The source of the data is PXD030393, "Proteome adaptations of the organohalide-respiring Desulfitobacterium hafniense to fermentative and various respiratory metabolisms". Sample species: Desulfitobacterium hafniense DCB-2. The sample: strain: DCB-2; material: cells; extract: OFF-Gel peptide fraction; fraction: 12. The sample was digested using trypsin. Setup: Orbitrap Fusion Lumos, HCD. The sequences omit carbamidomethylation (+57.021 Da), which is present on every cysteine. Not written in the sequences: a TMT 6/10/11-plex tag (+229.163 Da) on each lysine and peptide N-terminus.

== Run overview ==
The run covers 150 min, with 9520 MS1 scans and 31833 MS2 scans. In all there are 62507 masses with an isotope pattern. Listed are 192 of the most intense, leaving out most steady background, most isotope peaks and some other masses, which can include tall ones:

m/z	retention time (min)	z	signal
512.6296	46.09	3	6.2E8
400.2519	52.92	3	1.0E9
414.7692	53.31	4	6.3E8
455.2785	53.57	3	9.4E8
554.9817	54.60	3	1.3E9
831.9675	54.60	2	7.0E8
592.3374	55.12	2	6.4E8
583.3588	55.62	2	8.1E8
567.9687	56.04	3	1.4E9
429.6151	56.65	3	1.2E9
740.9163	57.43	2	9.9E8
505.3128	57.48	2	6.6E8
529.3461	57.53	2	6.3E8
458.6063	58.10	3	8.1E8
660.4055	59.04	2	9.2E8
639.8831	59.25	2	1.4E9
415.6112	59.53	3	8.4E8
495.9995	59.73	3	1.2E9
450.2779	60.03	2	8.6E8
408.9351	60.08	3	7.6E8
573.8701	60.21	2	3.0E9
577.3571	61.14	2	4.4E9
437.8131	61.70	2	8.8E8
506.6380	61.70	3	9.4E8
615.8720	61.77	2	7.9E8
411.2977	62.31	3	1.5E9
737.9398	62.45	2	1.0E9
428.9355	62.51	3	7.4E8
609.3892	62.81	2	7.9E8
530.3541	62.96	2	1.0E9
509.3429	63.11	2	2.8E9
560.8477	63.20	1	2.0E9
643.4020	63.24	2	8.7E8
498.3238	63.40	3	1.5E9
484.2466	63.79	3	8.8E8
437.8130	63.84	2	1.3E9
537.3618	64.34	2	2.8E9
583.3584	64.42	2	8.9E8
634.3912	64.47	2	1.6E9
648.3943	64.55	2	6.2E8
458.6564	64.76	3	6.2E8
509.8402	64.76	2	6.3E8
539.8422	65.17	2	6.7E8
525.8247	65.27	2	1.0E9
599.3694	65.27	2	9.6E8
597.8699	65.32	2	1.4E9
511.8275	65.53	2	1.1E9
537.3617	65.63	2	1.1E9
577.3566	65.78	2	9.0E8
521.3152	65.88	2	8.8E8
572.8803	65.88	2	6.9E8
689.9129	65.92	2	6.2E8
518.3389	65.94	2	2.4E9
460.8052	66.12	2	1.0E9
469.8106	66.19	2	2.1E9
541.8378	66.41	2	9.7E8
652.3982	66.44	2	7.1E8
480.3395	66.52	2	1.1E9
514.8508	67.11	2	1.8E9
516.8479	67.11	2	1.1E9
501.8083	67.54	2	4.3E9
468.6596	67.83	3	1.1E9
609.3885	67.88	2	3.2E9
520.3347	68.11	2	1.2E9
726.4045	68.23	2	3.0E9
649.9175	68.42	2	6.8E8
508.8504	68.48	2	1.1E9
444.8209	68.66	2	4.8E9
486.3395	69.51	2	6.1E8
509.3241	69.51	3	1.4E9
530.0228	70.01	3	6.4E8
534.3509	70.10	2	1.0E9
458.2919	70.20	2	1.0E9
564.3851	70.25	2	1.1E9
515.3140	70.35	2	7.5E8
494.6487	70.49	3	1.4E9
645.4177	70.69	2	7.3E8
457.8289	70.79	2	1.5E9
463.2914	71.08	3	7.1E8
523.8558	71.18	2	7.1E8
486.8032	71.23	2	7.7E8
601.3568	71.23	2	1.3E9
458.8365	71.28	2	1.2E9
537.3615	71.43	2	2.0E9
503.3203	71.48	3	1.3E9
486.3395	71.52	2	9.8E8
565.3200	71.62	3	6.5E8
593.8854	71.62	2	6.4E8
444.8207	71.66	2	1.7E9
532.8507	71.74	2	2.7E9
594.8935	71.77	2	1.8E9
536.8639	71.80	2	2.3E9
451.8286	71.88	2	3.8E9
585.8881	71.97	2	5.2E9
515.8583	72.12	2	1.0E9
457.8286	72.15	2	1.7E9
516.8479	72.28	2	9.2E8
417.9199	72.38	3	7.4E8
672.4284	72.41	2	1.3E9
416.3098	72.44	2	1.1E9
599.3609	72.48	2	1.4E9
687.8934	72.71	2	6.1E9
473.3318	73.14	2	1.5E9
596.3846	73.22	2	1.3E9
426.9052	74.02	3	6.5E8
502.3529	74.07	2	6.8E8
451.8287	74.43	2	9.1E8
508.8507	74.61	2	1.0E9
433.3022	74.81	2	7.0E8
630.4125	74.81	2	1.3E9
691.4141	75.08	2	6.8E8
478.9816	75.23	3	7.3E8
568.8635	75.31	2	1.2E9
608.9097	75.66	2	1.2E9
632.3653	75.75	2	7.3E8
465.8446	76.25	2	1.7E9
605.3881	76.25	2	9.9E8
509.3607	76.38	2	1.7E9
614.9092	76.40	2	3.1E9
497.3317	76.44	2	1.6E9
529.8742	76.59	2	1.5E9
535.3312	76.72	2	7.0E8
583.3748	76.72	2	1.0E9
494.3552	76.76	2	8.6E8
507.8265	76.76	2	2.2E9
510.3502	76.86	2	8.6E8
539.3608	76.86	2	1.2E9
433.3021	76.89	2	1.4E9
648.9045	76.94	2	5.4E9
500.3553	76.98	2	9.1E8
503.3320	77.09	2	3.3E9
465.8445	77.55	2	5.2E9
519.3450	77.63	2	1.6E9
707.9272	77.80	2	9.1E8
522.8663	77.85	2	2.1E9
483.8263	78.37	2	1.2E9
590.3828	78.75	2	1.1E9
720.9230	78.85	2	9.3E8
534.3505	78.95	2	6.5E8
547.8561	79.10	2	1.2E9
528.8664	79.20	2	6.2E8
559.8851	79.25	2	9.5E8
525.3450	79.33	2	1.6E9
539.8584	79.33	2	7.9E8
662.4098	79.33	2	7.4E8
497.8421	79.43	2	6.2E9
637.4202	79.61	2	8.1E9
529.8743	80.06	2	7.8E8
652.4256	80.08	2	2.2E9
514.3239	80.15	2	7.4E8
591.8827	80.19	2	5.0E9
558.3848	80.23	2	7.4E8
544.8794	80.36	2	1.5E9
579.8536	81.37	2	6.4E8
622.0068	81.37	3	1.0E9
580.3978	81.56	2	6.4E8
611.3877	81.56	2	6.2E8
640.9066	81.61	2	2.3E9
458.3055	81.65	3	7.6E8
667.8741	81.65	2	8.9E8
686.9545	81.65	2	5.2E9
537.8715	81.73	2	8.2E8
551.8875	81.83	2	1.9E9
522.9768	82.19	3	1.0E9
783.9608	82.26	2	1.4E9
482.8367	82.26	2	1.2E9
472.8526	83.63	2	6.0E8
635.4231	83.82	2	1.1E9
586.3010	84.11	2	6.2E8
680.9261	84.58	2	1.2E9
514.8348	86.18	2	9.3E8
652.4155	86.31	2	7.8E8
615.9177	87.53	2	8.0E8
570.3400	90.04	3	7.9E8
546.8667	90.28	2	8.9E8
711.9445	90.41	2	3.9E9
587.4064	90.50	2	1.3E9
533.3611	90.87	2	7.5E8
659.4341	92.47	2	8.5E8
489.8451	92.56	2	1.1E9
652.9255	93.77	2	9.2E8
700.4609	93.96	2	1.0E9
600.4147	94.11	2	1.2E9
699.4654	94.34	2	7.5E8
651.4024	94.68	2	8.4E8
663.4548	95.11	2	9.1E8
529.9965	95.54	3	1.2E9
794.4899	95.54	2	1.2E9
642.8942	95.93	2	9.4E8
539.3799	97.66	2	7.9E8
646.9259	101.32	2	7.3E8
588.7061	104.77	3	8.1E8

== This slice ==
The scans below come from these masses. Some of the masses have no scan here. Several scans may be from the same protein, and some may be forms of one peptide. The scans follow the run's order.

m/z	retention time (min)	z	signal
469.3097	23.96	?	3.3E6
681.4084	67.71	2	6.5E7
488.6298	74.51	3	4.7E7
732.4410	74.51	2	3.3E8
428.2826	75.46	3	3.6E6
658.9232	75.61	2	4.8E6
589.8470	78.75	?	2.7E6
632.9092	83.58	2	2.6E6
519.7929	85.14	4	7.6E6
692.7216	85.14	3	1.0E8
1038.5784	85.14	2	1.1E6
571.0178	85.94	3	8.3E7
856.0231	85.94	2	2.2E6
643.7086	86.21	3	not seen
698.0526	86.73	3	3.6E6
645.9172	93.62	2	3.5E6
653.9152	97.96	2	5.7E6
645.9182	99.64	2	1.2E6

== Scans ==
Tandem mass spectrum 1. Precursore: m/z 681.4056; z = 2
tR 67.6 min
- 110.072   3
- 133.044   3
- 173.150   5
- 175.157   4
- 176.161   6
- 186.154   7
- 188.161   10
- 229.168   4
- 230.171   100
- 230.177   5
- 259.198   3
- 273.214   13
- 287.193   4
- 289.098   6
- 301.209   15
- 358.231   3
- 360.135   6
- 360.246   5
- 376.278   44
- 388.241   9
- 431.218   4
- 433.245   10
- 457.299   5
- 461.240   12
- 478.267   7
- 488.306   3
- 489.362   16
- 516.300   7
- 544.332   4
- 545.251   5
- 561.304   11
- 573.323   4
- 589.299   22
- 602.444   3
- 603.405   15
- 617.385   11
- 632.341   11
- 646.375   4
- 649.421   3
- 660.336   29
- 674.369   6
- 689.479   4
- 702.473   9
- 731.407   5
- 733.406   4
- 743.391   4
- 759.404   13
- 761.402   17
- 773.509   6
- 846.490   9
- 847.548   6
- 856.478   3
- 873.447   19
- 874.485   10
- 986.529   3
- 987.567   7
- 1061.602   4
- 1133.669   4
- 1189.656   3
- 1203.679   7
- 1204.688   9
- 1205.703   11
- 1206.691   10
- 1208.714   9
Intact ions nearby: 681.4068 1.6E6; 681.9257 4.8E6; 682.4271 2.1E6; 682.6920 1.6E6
Fragment assignments:
376.28 y1
489.36 y2
603.41 y3
702.47 y4
773.51 y5
1061.60 y7
301.21 b1
461.24 b2
589.30 b3
660.34 b4
759.40 b5
873.45 b6
986.53 b7
273.21 a1
433.25 a2
561.30 a3
632.34 a4
731.41 a5
360.14 CQA internal
133.04 C(cam) immonium
230.17 intact tag
Call: ACQAVNLK, high
Protein: o-succinylbenzoate synthase (menC, B8FTZ2)
Probably co-isolated: GTQGTSIIK, 2+, precursor 681.93. Ions: b2 388.24, b3 516.30, b4 573.32, y3 602.44, b5 674.37, y4 689.48, b6 761.40, y6 847.55, b7 874.49, b8 987.57

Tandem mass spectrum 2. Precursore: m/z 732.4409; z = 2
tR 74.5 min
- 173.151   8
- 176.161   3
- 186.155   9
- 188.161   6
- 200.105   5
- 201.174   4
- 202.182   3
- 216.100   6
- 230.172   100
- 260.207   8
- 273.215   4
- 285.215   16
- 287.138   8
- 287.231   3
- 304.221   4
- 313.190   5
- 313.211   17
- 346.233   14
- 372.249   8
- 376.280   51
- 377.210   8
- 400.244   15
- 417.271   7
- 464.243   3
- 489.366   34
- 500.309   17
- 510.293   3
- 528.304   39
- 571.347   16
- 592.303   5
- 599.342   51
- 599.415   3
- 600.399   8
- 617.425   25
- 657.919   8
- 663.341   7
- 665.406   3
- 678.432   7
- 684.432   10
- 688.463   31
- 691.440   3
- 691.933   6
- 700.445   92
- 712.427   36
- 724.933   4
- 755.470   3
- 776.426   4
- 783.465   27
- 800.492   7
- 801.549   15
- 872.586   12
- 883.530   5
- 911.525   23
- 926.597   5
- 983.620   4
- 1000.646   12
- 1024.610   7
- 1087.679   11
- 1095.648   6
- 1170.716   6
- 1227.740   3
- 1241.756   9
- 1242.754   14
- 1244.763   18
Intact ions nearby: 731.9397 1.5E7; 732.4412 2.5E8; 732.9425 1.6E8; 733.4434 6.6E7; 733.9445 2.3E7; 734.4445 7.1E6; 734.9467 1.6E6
Fragment assignments:
376.28 y1
489.37 y2
617.43 y3
688.46 y4
801.55 y5
872.59 y6
1000.65 y7
1087.68 y8
377.21 b1
464.24 b2
592.30 b3
663.34 b4
776.43 b5
599.42 y3-H2O
600.40 y3-NH3
983.62 y7-NH3
400.24 b2-CH4SO
528.30 b3-CH4SO
599.34 b4-CH4SO
712.43 b5-CH4SO
783.47 b6-CH4SO
911.53 b7-CH4SO
1024.61 b8-CH4SO
700.45 precursor-CH4SO++
287.14 SQA internal
313.19 QAL internal
230.17 intact tag
Call: M(+15.99)SQALAQLK, high
Protein: FAD linked oxidase domain protein (Dhaf_4383, B8FVI6)

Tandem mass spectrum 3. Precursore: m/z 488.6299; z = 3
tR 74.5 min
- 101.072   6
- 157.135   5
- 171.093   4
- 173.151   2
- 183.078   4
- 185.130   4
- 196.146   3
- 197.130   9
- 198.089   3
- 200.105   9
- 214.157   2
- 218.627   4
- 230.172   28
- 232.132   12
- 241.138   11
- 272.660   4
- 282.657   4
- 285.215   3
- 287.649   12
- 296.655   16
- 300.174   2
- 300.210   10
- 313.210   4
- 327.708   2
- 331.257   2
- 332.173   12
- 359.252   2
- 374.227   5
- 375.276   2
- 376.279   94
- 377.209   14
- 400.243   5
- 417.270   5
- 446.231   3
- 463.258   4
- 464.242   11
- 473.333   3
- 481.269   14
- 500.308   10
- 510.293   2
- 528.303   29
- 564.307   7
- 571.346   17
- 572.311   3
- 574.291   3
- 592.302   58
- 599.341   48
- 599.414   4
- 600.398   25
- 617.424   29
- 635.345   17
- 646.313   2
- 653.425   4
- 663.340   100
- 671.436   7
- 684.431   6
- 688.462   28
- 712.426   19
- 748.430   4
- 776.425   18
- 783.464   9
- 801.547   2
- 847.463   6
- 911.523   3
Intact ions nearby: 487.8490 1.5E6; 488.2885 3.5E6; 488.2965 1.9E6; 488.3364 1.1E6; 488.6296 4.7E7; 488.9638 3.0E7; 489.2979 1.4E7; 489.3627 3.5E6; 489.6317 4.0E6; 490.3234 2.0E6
The same neutral mass as scan 2, in a different charge state and at about the same time. The peaks in common include that scan's b2, b3, b4, b5, y1, y3, y4 and y5.
Fragment assignments:
376.28 y1
617.42 y3
688.46 y4
801.55 y5
377.21 b1
464.24 b2
592.30 b3
663.34 b4
776.43 b5
847.46 b6
359.25 y1-NH3
599.41 y3-H2O
600.40 y3-NH3
671.44 y4-NH3
400.24 b2-CH4SO
446.23 b2-H2O
528.30 b3-CH4SO
574.29 b3-H2O
599.34 b4-CH4SO
646.31 b4-NH3
712.43 b5-CH4SO
783.46 b6-CH4SO
911.52 b7-CH4SO
564.31 a3
635.35 a4
748.43 a5
157.14 AL-CO internal
185.13 AL internal
200.11 QA internal
101.07 Q immonium
230.17 intact tag
Call: M(+15.99)SQALAQLK, high
Protein: FAD linked oxidase domain protein (Dhaf_4383, B8FVI6)

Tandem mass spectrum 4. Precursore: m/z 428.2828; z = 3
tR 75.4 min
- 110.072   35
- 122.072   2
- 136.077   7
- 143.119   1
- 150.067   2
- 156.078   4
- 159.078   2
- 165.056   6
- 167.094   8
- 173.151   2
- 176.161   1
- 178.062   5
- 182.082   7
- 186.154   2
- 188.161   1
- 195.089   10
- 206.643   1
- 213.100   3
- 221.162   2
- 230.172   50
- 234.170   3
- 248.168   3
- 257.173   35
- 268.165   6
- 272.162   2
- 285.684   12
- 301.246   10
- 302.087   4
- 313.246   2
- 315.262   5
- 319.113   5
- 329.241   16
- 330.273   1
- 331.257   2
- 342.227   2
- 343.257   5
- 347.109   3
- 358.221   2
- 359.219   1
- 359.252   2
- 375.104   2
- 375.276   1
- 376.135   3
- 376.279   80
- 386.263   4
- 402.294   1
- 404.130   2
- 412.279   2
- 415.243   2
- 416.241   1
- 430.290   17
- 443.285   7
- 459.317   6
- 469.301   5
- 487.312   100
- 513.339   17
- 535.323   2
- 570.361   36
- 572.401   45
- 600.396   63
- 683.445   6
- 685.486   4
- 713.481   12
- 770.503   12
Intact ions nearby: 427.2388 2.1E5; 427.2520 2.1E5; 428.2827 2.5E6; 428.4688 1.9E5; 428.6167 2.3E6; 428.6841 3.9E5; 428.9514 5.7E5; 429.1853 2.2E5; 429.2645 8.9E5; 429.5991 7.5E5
Fragment assignments:
376.28 y1
513.34 y2
257.17 y2++
570.36 y3
285.68 y3++
683.45 y4
342.23 y4++
329.24 b1
430.29 b2
487.31 b3
600.40 b4
713.48 b5
770.50 b6
359.25 y1-NH3
412.28 b2-H2O
469.30 b3-H2O
301.25 a1
402.29 a2
459.32 a3
572.40 a4
685.49 a5
159.08 TG internal
167.09 GH-CO internal
195.09 GH internal
272.16 TGL internal
110.07 H immonium
230.17 intact tag
Call: VTGLLGHK, high
Protein: FAD linked oxidase domain protein (Dhaf_4383, B8FVI6)

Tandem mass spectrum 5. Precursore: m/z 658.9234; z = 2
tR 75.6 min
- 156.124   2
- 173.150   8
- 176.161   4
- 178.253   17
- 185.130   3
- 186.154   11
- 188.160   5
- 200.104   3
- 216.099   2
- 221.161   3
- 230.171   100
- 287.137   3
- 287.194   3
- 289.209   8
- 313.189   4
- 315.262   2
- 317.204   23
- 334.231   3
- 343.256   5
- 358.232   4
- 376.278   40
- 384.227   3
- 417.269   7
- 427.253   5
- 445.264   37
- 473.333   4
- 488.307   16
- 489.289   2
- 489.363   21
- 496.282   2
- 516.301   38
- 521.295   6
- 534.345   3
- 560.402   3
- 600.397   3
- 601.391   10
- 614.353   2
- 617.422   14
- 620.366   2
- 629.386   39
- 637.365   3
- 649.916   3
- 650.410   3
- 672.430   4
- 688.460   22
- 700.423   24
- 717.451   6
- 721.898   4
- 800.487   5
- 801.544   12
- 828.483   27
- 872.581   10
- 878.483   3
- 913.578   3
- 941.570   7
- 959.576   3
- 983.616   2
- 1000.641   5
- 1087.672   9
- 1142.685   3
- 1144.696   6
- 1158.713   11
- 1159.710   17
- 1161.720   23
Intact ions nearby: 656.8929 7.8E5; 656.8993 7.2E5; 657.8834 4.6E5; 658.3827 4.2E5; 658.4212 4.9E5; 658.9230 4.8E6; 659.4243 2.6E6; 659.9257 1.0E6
Compared with scan 2, this peptide measures about 147.04 Da lighter. The peaks in common include scan 2's y1, y2, y3, y4, y5, y6 and y7. Shifted by that mass: scan 2's b2 to 317.20 (b1 here), b3 to 445.26 (b2 here), b4 to 516.30 (b3 here), b5 to 629.39 (b4 here).
Fragment assignments:
376.28 y1
489.36 y2
617.42 y3
688.46 y4
801.54 y5
872.58 y6
1000.64 y7
317.20 b1
445.26 b2
516.30 b3
629.39 b4
700.42 b5
828.48 b6
941.57 b7
600.40 y3-NH3
983.62 y7-NH3
427.25 b2-H2O
289.21 a1
417.27 a2
488.31 a3
601.39 a4
672.43 a5
800.49 a6
913.58 a7
649.92 precursor-H2O++
650.41 precursor-NH3++
185.13 AL internal
200.10 QA internal
313.19 QAL internal
384.23 QALA internal
230.17 intact tag
Call: SQALAQLK, high
Protein: FAD linked oxidase domain protein (Dhaf_4383, B8FVI6)

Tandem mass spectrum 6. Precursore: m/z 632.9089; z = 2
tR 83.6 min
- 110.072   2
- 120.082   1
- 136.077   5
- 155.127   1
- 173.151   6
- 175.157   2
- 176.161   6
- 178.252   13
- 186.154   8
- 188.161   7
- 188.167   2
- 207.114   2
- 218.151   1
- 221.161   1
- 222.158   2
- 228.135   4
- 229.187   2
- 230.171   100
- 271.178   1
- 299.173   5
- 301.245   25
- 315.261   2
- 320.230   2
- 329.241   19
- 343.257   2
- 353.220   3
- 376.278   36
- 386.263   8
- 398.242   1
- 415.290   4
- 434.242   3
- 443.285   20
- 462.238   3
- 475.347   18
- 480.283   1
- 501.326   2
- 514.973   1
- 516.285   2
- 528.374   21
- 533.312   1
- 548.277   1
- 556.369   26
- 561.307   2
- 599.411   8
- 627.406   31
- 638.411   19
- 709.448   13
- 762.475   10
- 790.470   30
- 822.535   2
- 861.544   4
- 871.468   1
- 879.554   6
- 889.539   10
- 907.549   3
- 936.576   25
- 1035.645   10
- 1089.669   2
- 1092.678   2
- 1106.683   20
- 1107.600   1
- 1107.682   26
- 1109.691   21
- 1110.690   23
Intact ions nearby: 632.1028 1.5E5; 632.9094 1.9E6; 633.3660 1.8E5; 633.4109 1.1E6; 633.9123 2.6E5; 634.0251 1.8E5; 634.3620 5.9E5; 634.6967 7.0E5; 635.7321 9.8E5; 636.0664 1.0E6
Fragment assignments:
376.28 y1
475.35 y2
638.41 y3
709.45 y4
822.54 y5
879.55 y6
936.58 y7
329.24 b1
386.26 b2
443.29 b3
556.37 b4
627.41 b5
790.47 b6
889.54 b7
301.25 a1
415.29 a3
528.37 a4
599.41 a5
762.48 a6
861.54 a7
228.14 GGL internal
299.17 GGLA internal
136.08 Y immonium
230.17 intact tag
Call: VGGLAYVK, high
Protein: o-succinylbenzoate synthase (menC, B8FTZ2)

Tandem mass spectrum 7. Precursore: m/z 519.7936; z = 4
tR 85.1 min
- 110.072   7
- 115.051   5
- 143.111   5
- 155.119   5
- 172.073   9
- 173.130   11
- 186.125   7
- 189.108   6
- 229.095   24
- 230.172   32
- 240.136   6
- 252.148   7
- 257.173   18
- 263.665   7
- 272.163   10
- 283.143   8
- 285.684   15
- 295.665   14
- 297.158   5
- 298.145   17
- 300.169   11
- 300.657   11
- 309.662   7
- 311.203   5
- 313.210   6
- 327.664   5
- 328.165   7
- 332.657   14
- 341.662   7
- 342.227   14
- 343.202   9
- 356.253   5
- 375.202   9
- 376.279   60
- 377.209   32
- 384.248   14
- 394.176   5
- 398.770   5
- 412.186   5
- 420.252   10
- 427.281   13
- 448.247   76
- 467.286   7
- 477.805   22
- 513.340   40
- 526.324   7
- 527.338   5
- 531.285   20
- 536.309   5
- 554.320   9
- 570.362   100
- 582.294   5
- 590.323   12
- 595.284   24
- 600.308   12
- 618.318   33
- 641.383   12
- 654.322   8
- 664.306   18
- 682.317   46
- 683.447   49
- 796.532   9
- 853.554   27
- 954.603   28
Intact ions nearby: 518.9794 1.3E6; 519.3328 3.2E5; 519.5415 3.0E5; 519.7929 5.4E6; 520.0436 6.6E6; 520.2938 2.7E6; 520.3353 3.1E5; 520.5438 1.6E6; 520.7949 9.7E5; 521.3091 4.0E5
Relative to scan 4, this peptide measures about 793.32 Da heavier. Shared peaks include scan 4's y1, y2, y2++, y3, y3++, y4 and y4++.
Fragment assignments:
376.28 y1
513.34 y2
257.17 y2++
570.36 y3
285.68 y3++
683.45 y4
342.23 y4++
796.53 y5
398.77 y5++
853.55 y6
427.28 y6++
954.60 y7
477.81 y7++
527.34 y8++
641.38 y11++
377.21 b1
448.25 b2
595.28 b3
682.32 b4
384.25 b2-CH4SO
531.29 b3-CH4SO
618.32 b4-CH4SO
664.31 b4-H2O
420.25 a2
654.32 a4
115.05 GG internal
172.07 GN internal
229.10 GGN internal
272.16 TGL internal
328.17 GGNV internal
110.07 H immonium
230.17 intact tag
Call: M(+15.99)AM(+15.99)SLGGNVTGLLGHK, high
Protein: FAD linked oxidase domain protein (Dhaf_4383, B8FVI6)

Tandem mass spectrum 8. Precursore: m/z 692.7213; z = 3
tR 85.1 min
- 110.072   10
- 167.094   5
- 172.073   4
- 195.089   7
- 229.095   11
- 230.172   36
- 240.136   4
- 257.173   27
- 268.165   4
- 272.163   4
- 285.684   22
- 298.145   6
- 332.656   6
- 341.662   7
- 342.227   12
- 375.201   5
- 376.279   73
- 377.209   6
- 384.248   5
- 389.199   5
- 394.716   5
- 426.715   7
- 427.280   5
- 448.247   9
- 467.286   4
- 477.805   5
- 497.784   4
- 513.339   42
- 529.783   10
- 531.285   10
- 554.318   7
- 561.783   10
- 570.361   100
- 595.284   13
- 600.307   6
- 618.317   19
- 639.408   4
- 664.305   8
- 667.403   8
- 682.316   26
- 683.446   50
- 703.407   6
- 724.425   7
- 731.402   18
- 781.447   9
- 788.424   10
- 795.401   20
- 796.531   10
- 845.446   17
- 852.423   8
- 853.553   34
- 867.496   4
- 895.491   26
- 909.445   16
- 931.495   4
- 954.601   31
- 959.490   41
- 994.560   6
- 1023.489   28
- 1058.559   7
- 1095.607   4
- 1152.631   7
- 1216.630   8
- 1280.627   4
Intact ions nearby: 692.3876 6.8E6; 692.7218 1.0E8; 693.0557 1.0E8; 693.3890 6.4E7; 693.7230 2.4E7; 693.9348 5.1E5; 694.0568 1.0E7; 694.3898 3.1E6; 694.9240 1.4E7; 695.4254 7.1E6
Same neutral mass as scan 7, at another charge and at about the same time. The peaks in common include scan 7's y3++, y4, y4++, y5, y6, y6++, y7 and y7++.
Fragment assignments:
376.28 y1
513.34 y2
257.17 y2++
570.36 y3
285.68 y3++
683.45 y4
342.23 y4++
796.53 y5
853.55 y6
427.28 y6++
954.60 y7
477.81 y7++
377.21 b1
448.25 b2
595.28 b3
682.32 b4
795.40 b5
852.42 b6
909.45 b7
1023.49 b8
1280.63 b11
384.25 b2-CH4SO
531.29 b3-CH4SO
618.32 b4-CH4SO
664.31 b4-H2O
731.40 b5-CH4SO
788.42 b6-CH4SO
845.45 b7-CH4SO
959.49 b8-CH4SO
1058.56 b9-CH4SO
1216.63 b11-CH4SO
167.09 GH-CO internal
172.07 GN internal
195.09 GH internal
229.10 GGN internal
272.16 TGL internal
110.07 H immonium
230.17 intact tag
Call: M(+15.99)AM(+15.99)SLGGNVTGLLGHK, high
Protein: FAD linked oxidase domain protein (Dhaf_4383, B8FVI6)

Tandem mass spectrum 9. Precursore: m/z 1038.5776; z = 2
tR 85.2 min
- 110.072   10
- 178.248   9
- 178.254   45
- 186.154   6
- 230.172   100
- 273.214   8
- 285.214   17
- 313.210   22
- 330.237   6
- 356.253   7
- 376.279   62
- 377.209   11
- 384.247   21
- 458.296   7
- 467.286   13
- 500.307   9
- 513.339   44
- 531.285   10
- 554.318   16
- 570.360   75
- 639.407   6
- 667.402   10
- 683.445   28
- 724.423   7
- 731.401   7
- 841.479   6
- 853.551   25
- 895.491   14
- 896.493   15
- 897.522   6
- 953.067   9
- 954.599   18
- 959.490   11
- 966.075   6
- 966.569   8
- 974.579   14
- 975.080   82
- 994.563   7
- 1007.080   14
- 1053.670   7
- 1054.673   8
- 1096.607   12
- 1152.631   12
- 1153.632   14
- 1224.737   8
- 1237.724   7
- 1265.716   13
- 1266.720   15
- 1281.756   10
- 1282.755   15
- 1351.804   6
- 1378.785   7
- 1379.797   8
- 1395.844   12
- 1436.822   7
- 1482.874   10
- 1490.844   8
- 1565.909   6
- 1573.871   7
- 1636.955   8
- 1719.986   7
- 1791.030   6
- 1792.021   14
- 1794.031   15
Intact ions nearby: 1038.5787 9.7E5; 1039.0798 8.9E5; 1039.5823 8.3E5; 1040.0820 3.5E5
Same neutral mass as scan 8, at another charge and at about the same time. Recurring here: scan 8's b1, y1, y2, y3, y4, y6 and y7.
Fragment assignments:
376.28 y1
513.34 y2
570.36 y3
683.45 y4
853.55 y6
954.60 y7
1053.67 y8
1224.74 y10
1281.76 y11
377.21 b1
841.48 y15-H2O++
384.25 b2-CH4SO
531.29 b3-CH4SO
731.40 b5-CH4SO
959.49 b8-CH4SO
110.07 H immonium
230.17 intact tag
1054.67 y8 13C
1282.76 y11 13C
Call: M(+15.99)AM(+15.99)SLGGNVTGLLGHK, high
Protein: FAD linked oxidase domain protein (Dhaf_4383, B8FVI6)

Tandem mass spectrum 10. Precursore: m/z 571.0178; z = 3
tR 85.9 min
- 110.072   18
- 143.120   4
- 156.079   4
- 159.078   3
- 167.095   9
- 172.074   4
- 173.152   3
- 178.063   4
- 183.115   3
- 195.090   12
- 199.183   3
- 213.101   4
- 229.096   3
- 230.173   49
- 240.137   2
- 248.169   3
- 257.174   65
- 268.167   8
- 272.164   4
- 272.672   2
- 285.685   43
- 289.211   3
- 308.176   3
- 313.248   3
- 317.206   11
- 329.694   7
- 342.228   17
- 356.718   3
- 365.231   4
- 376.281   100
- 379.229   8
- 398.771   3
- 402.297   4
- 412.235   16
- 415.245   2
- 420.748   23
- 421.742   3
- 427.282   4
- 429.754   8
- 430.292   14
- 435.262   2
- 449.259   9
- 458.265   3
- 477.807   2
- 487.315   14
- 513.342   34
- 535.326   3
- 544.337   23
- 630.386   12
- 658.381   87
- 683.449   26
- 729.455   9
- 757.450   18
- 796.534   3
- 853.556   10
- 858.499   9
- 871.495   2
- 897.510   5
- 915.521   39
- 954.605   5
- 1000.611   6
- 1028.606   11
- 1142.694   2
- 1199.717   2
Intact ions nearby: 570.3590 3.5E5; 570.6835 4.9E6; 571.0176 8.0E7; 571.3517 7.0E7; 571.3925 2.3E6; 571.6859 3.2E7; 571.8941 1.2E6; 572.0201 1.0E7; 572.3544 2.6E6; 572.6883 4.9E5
Against scan 4, the neutral mass is about 428.20 Da heavier. Recurring here: scan 4's y1, y2, y2++, y3++, y4 and y4++. Shifted by that mass: scan 4's b1 to 757.45 (b6 here), b2 to 858.50 (b7 here), b3 to 915.52 (b8 here), b4 to 1028.61 (b9 here).
Fragment assignments:
376.28 y1
513.34 y2
257.17 y2++
285.69 y3++
683.45 y4
342.23 y4++
796.53 y5
398.77 y5++
853.56 y6
427.28 y6++
954.61 y7
477.81 y7++
317.21 b1
430.29 b2
487.32 b3
544.34 b4
658.38 b5
757.45 b6
858.50 b7
915.52 b8
1028.61 b9
897.51 b8-H2O
289.21 a1
402.30 a2
630.39 a5
729.46 a6
1000.61 a9
159.08 TG internal
167.10 GH-CO internal
172.07 GN internal
195.09 GH internal
229.10 GGN internal
272.16 TGL internal
308.18 LGH internal
110.07 H immonium
230.17 intact tag
Call: SLGGNVTGLLGHK, high
Protein: FAD linked oxidase domain protein (Dhaf_4383, B8FVI6)

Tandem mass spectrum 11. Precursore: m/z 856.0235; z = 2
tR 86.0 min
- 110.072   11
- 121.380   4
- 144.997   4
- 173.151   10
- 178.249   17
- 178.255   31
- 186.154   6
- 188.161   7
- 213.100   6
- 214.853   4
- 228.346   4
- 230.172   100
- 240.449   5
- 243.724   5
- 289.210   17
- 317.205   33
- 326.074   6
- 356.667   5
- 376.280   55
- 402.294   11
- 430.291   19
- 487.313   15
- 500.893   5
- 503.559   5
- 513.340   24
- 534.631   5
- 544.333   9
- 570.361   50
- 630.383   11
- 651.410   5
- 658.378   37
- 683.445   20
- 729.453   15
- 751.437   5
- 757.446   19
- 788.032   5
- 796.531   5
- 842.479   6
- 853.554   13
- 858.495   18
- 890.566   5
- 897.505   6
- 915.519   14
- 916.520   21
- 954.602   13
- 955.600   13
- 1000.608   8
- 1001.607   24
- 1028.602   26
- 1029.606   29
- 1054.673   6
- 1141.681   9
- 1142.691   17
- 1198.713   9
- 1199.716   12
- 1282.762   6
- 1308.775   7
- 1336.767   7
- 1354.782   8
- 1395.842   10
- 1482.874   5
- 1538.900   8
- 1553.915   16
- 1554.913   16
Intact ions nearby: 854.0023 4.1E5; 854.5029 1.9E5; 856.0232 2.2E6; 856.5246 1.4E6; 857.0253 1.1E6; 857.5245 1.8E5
The same neutral mass as scan 10, in a different charge state and at about the same time. The peaks in common include scan 10's b8, b9, y1, y2, y4, y5, y6 and y7.
Fragment assignments:
376.28 y1
513.34 y2
570.36 y3
683.45 y4
796.53 y5
853.55 y6
954.60 y7
317.21 b1
430.29 b2
487.31 b3
544.33 b4
658.38 b5
757.45 b6
858.50 b7
915.52 b8
1028.60 b9
1141.68 b10
1198.71 b11
897.51 b8-H2O
289.21 a1
402.29 a2
630.38 a5
729.45 a6
1000.61 a9
110.07 H immonium
230.17 intact tag
955.60 y7 13C
1029.61 b9 13C
1199.72 b11 13C
Call: SLGGNVTGLLGHK, high
Protein: FAD linked oxidase domain protein (Dhaf_4383, B8FVI6)

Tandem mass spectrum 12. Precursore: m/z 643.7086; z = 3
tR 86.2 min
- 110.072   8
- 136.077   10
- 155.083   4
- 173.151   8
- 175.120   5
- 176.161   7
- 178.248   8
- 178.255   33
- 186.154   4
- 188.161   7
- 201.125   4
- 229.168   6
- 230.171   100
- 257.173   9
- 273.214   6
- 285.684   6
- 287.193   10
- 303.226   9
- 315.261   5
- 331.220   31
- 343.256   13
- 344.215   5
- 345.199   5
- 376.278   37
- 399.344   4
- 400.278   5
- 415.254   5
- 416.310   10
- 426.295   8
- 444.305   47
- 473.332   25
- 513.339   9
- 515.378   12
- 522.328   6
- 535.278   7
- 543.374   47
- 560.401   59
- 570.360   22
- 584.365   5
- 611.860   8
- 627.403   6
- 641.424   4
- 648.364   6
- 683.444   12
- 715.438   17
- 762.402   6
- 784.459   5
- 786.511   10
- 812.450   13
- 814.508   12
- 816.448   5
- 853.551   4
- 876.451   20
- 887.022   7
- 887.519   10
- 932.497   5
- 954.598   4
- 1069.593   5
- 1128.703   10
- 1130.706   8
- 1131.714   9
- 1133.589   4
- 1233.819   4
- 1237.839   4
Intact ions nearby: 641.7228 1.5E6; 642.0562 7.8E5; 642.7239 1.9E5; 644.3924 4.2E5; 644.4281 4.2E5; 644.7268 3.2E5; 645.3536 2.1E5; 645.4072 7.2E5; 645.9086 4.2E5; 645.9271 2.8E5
Relative to scan 9, this peptide measures about 147.04 Da lighter. The peaks in common include that scan's y1, y2, y3, y4, y6 and y7.
Fragment assignments:
376.28 y1
513.34 y2
257.17 y2++
570.36 y3
285.68 y3++
683.44 y4
853.55 y6
954.60 y7
584.37 y9++
535.28 b3
648.36 b4
762.40 b6
876.45 b7
1133.59 b10
812.45 b7-CH4SO
1069.59 b10-CH4SO
273.21 a1
110.07 H immonium
230.17 intact tag
Call: AM(+15.99)SLGGNVTGLLGHK, high
Protein: FAD linked oxidase domain protein (Dhaf_4383, B8FVI6)

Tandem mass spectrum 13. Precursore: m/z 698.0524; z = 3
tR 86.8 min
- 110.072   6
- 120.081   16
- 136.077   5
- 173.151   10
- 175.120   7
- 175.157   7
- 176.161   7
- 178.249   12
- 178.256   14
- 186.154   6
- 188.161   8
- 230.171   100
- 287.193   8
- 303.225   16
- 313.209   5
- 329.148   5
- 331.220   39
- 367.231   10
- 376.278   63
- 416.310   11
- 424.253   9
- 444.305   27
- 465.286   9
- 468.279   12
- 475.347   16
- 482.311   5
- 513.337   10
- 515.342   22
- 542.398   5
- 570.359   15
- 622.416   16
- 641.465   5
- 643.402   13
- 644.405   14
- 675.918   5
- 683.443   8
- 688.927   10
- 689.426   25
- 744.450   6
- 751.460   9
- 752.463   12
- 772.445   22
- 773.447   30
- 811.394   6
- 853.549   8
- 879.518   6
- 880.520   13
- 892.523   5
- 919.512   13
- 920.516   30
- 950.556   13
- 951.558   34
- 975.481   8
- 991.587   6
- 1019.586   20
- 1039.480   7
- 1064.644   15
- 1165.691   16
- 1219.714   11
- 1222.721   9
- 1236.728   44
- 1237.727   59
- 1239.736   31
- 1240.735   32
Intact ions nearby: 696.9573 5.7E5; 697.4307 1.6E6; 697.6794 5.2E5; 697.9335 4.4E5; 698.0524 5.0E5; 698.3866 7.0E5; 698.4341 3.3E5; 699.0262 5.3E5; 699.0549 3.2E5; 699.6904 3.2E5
Fragment assignments:
376.28 y1
513.34 y2
570.36 y3
683.44 y4
853.55 y6
811.39 b5
1039.48 b8
975.48 b8-CH4SO
110.07 H immonium
230.17 intact tag
Call: M(+31.99)AM(+15.99)SLGGNVTGLLGHK, low
Protein: FAD linked oxidase domain protein (Dhaf_4383, B8FVI6), if the peptide is right

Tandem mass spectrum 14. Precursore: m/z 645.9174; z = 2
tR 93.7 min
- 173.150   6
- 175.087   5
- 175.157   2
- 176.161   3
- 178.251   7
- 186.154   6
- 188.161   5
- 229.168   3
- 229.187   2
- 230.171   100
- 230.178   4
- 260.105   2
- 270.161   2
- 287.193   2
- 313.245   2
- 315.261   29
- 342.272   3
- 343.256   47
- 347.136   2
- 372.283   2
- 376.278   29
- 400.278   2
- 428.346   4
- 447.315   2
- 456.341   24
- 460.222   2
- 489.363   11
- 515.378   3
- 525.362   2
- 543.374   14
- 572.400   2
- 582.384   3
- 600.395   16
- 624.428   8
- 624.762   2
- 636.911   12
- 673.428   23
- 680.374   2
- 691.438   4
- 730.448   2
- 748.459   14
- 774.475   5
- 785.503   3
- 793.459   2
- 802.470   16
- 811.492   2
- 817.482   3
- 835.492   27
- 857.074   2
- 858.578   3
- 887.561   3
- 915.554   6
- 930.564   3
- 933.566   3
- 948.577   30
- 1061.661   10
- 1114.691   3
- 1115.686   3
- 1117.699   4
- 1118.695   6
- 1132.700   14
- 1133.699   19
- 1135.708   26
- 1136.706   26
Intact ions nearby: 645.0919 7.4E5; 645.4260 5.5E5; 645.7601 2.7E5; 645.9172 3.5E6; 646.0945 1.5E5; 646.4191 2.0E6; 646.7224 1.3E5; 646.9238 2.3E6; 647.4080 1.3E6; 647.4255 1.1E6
Fragment assignments:
376.28 y1
489.36 y2
691.44 y3
748.46 y4
835.49 y5
948.58 y6
343.26 b1
456.34 b2
543.37 b3
600.40 b4
802.47 b5
915.55 b6
673.43 y3-H2O
730.45 y4-H2O
817.48 y5-H2O
930.56 y6-H2O
525.36 b3-H2O
582.38 b4-H2O
315.26 a1
428.35 a2
515.38 a3
572.40 a4
774.48 a5
887.56 a6
636.91 precursor-H2O++
260.11 GW(+15.99) internal
347.14 SGW(+15.99) internal
460.22 ISGW(+15.99) internal
230.17 intact tag
Call: IISGW(+15.99)LK, fairly high
Protein: FAD linked oxidase domain protein (Dhaf_4383, B8FVI6)

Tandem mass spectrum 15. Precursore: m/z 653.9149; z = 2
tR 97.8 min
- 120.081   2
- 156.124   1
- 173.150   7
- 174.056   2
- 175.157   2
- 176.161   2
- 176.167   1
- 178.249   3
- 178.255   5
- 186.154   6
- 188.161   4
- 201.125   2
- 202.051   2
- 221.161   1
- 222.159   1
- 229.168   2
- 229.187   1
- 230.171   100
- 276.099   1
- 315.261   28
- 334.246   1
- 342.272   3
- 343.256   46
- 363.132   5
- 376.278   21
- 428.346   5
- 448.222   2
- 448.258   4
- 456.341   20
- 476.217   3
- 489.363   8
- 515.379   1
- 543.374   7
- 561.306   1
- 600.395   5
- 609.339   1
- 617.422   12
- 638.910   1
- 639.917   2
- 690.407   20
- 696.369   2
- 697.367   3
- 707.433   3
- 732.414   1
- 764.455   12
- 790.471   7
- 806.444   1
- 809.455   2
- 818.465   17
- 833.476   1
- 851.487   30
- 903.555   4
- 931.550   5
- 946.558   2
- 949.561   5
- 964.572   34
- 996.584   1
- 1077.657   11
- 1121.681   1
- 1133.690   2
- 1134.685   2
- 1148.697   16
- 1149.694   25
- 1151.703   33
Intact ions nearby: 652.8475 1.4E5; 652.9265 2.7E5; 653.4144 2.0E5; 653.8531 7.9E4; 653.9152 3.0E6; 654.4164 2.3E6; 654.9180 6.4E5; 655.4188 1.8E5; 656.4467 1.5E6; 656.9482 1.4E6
Compared with scan 14, the neutral mass is about 15.99 Da heavier. Recurring here: that scan's b1, b2, b3, b4, y1 and y2. Shifted by that mass: scan 14's b5 to 818.47, b6 to 931.55, y3 to 707.43, y4 to 764.46, y5 to 851.49.
Fragment assignments:
376.28 y1
489.36 y2
707.43 y3
764.46 y4
851.49 y5
964.57 y6
343.26 b1
456.34 b2
543.37 b3
600.40 b4
818.47 b5
931.55 b6
690.41 y3-NH3
833.48 y5-H2O
946.56 y6-H2O
315.26 a1
428.35 a2
515.38 a3
790.47 a5
903.56 a6
201.13 IS internal
276.10 GW(+31.99) internal
363.13 SGW(+31.99) internal
476.22 ISGW(+31.99) internal
230.17 intact tag
Call: IISGW(+31.99)LK, fairly high
Protein: FAD linked oxidase domain protein (Dhaf_4383, B8FVI6)

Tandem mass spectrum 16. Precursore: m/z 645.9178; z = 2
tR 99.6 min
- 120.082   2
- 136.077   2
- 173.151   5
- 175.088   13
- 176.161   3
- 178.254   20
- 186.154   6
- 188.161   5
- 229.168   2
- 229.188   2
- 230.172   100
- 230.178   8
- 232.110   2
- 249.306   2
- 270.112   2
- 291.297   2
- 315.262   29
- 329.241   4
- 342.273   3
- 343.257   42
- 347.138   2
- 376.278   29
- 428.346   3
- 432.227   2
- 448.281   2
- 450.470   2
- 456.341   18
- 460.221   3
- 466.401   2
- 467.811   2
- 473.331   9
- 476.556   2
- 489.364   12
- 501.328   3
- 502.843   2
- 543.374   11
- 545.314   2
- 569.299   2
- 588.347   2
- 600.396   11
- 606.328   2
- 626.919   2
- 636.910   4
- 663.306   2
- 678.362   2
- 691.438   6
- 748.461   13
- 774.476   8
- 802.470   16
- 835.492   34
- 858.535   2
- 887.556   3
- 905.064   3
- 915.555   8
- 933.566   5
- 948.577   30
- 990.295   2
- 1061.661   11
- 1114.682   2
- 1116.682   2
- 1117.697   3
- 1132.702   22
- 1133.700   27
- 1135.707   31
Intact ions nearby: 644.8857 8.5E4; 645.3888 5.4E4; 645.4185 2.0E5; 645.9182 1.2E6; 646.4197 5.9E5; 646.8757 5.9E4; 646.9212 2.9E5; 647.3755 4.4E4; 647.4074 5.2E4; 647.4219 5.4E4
Same precursor as scan 14, but 6 min later. The peaks in common include that scan's b5, b6, y1, y2, y3, y4, y5 and y6.
Fragment assignments:
376.28 y1
489.36 y2
691.44 y3
748.46 y4
835.49 y5
948.58 y6
343.26 b1
456.34 b2
543.37 b3
600.40 b4
802.47 b5
915.56 b6
315.26 a1
428.35 a2
774.48 a5
887.56 a6
636.91 precursor-H2O++
347.14 SGW(+15.99) internal
460.22 ISGW(+15.99) internal
230.17 intact tag
Call: IISGW(+15.99)LK, fairly high
Protein: FAD linked oxidase domain protein (Dhaf_4383, B8FVI6)

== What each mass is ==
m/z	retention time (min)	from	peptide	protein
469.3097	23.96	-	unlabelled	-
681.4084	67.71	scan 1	ACQAVNLK	menC
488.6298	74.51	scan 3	M(+15.99)SQALAQLK	FAD linked oxidase domain protein (B8FVI6)
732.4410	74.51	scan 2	M(+15.99)SQALAQLK	FAD linked oxidase domain protein (B8FVI6)
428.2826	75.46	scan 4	VTGLLGHK	FAD linked oxidase domain protein (B8FVI6)
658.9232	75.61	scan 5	SQALAQLK	FAD linked oxidase domain protein (B8FVI6)
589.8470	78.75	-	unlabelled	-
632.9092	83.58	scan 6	VGGLAYVK	menC
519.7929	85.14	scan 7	M(+15.99)AM(+15.99)SLGGNVTGLLGHK	FAD linked oxidase domain protein (B8FVI6)
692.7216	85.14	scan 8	M(+15.99)AM(+15.99)SLGGNVTGLLGHK	FAD linked oxidase domain protein (B8FVI6)
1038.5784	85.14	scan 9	M(+15.99)AM(+15.99)SLGGNVTGLLGHK	FAD linked oxidase domain protein (B8FVI6)
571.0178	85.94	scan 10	SLGGNVTGLLGHK	FAD linked oxidase domain protein (B8FVI6)
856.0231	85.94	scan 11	SLGGNVTGLLGHK	FAD linked oxidase domain protein (B8FVI6)
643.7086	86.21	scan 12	AM(+15.99)SLGGNVTGLLGHK	FAD linked oxidase domain protein (B8FVI6)
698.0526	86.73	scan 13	M(+31.99)AM(+15.99)SLGGNVTGLLGHK (only a guess)	FAD linked oxidase domain protein (B8FVI6), if the peptide is right
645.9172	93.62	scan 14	IISGW(+15.99)LK	FAD linked oxidase domain protein (B8FVI6)
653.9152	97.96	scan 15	IISGW(+31.99)LK	FAD linked oxidase domain protein (B8FVI6)
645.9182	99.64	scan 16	IISGW(+15.99)LK	FAD linked oxidase domain protein (B8FVI6)

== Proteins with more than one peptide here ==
- Scans 1 and 6: 2 peptides of o-succinylbenzoate synthase (menC, B8FTZ2). These scans cover residues 255-262 and 266-273 of its 378 residues.
- Scans 2, 3, 4, 5, 7, 8, 9, 10, 11, 12, 14, 15 and 16: 7 peptides of FAD linked oxidase domain protein (Dhaf_4383, B8FVI6). These scans cover residues 300-306, 328-336 and 375-390 of its 430 residues. Scan 13 may belong here too.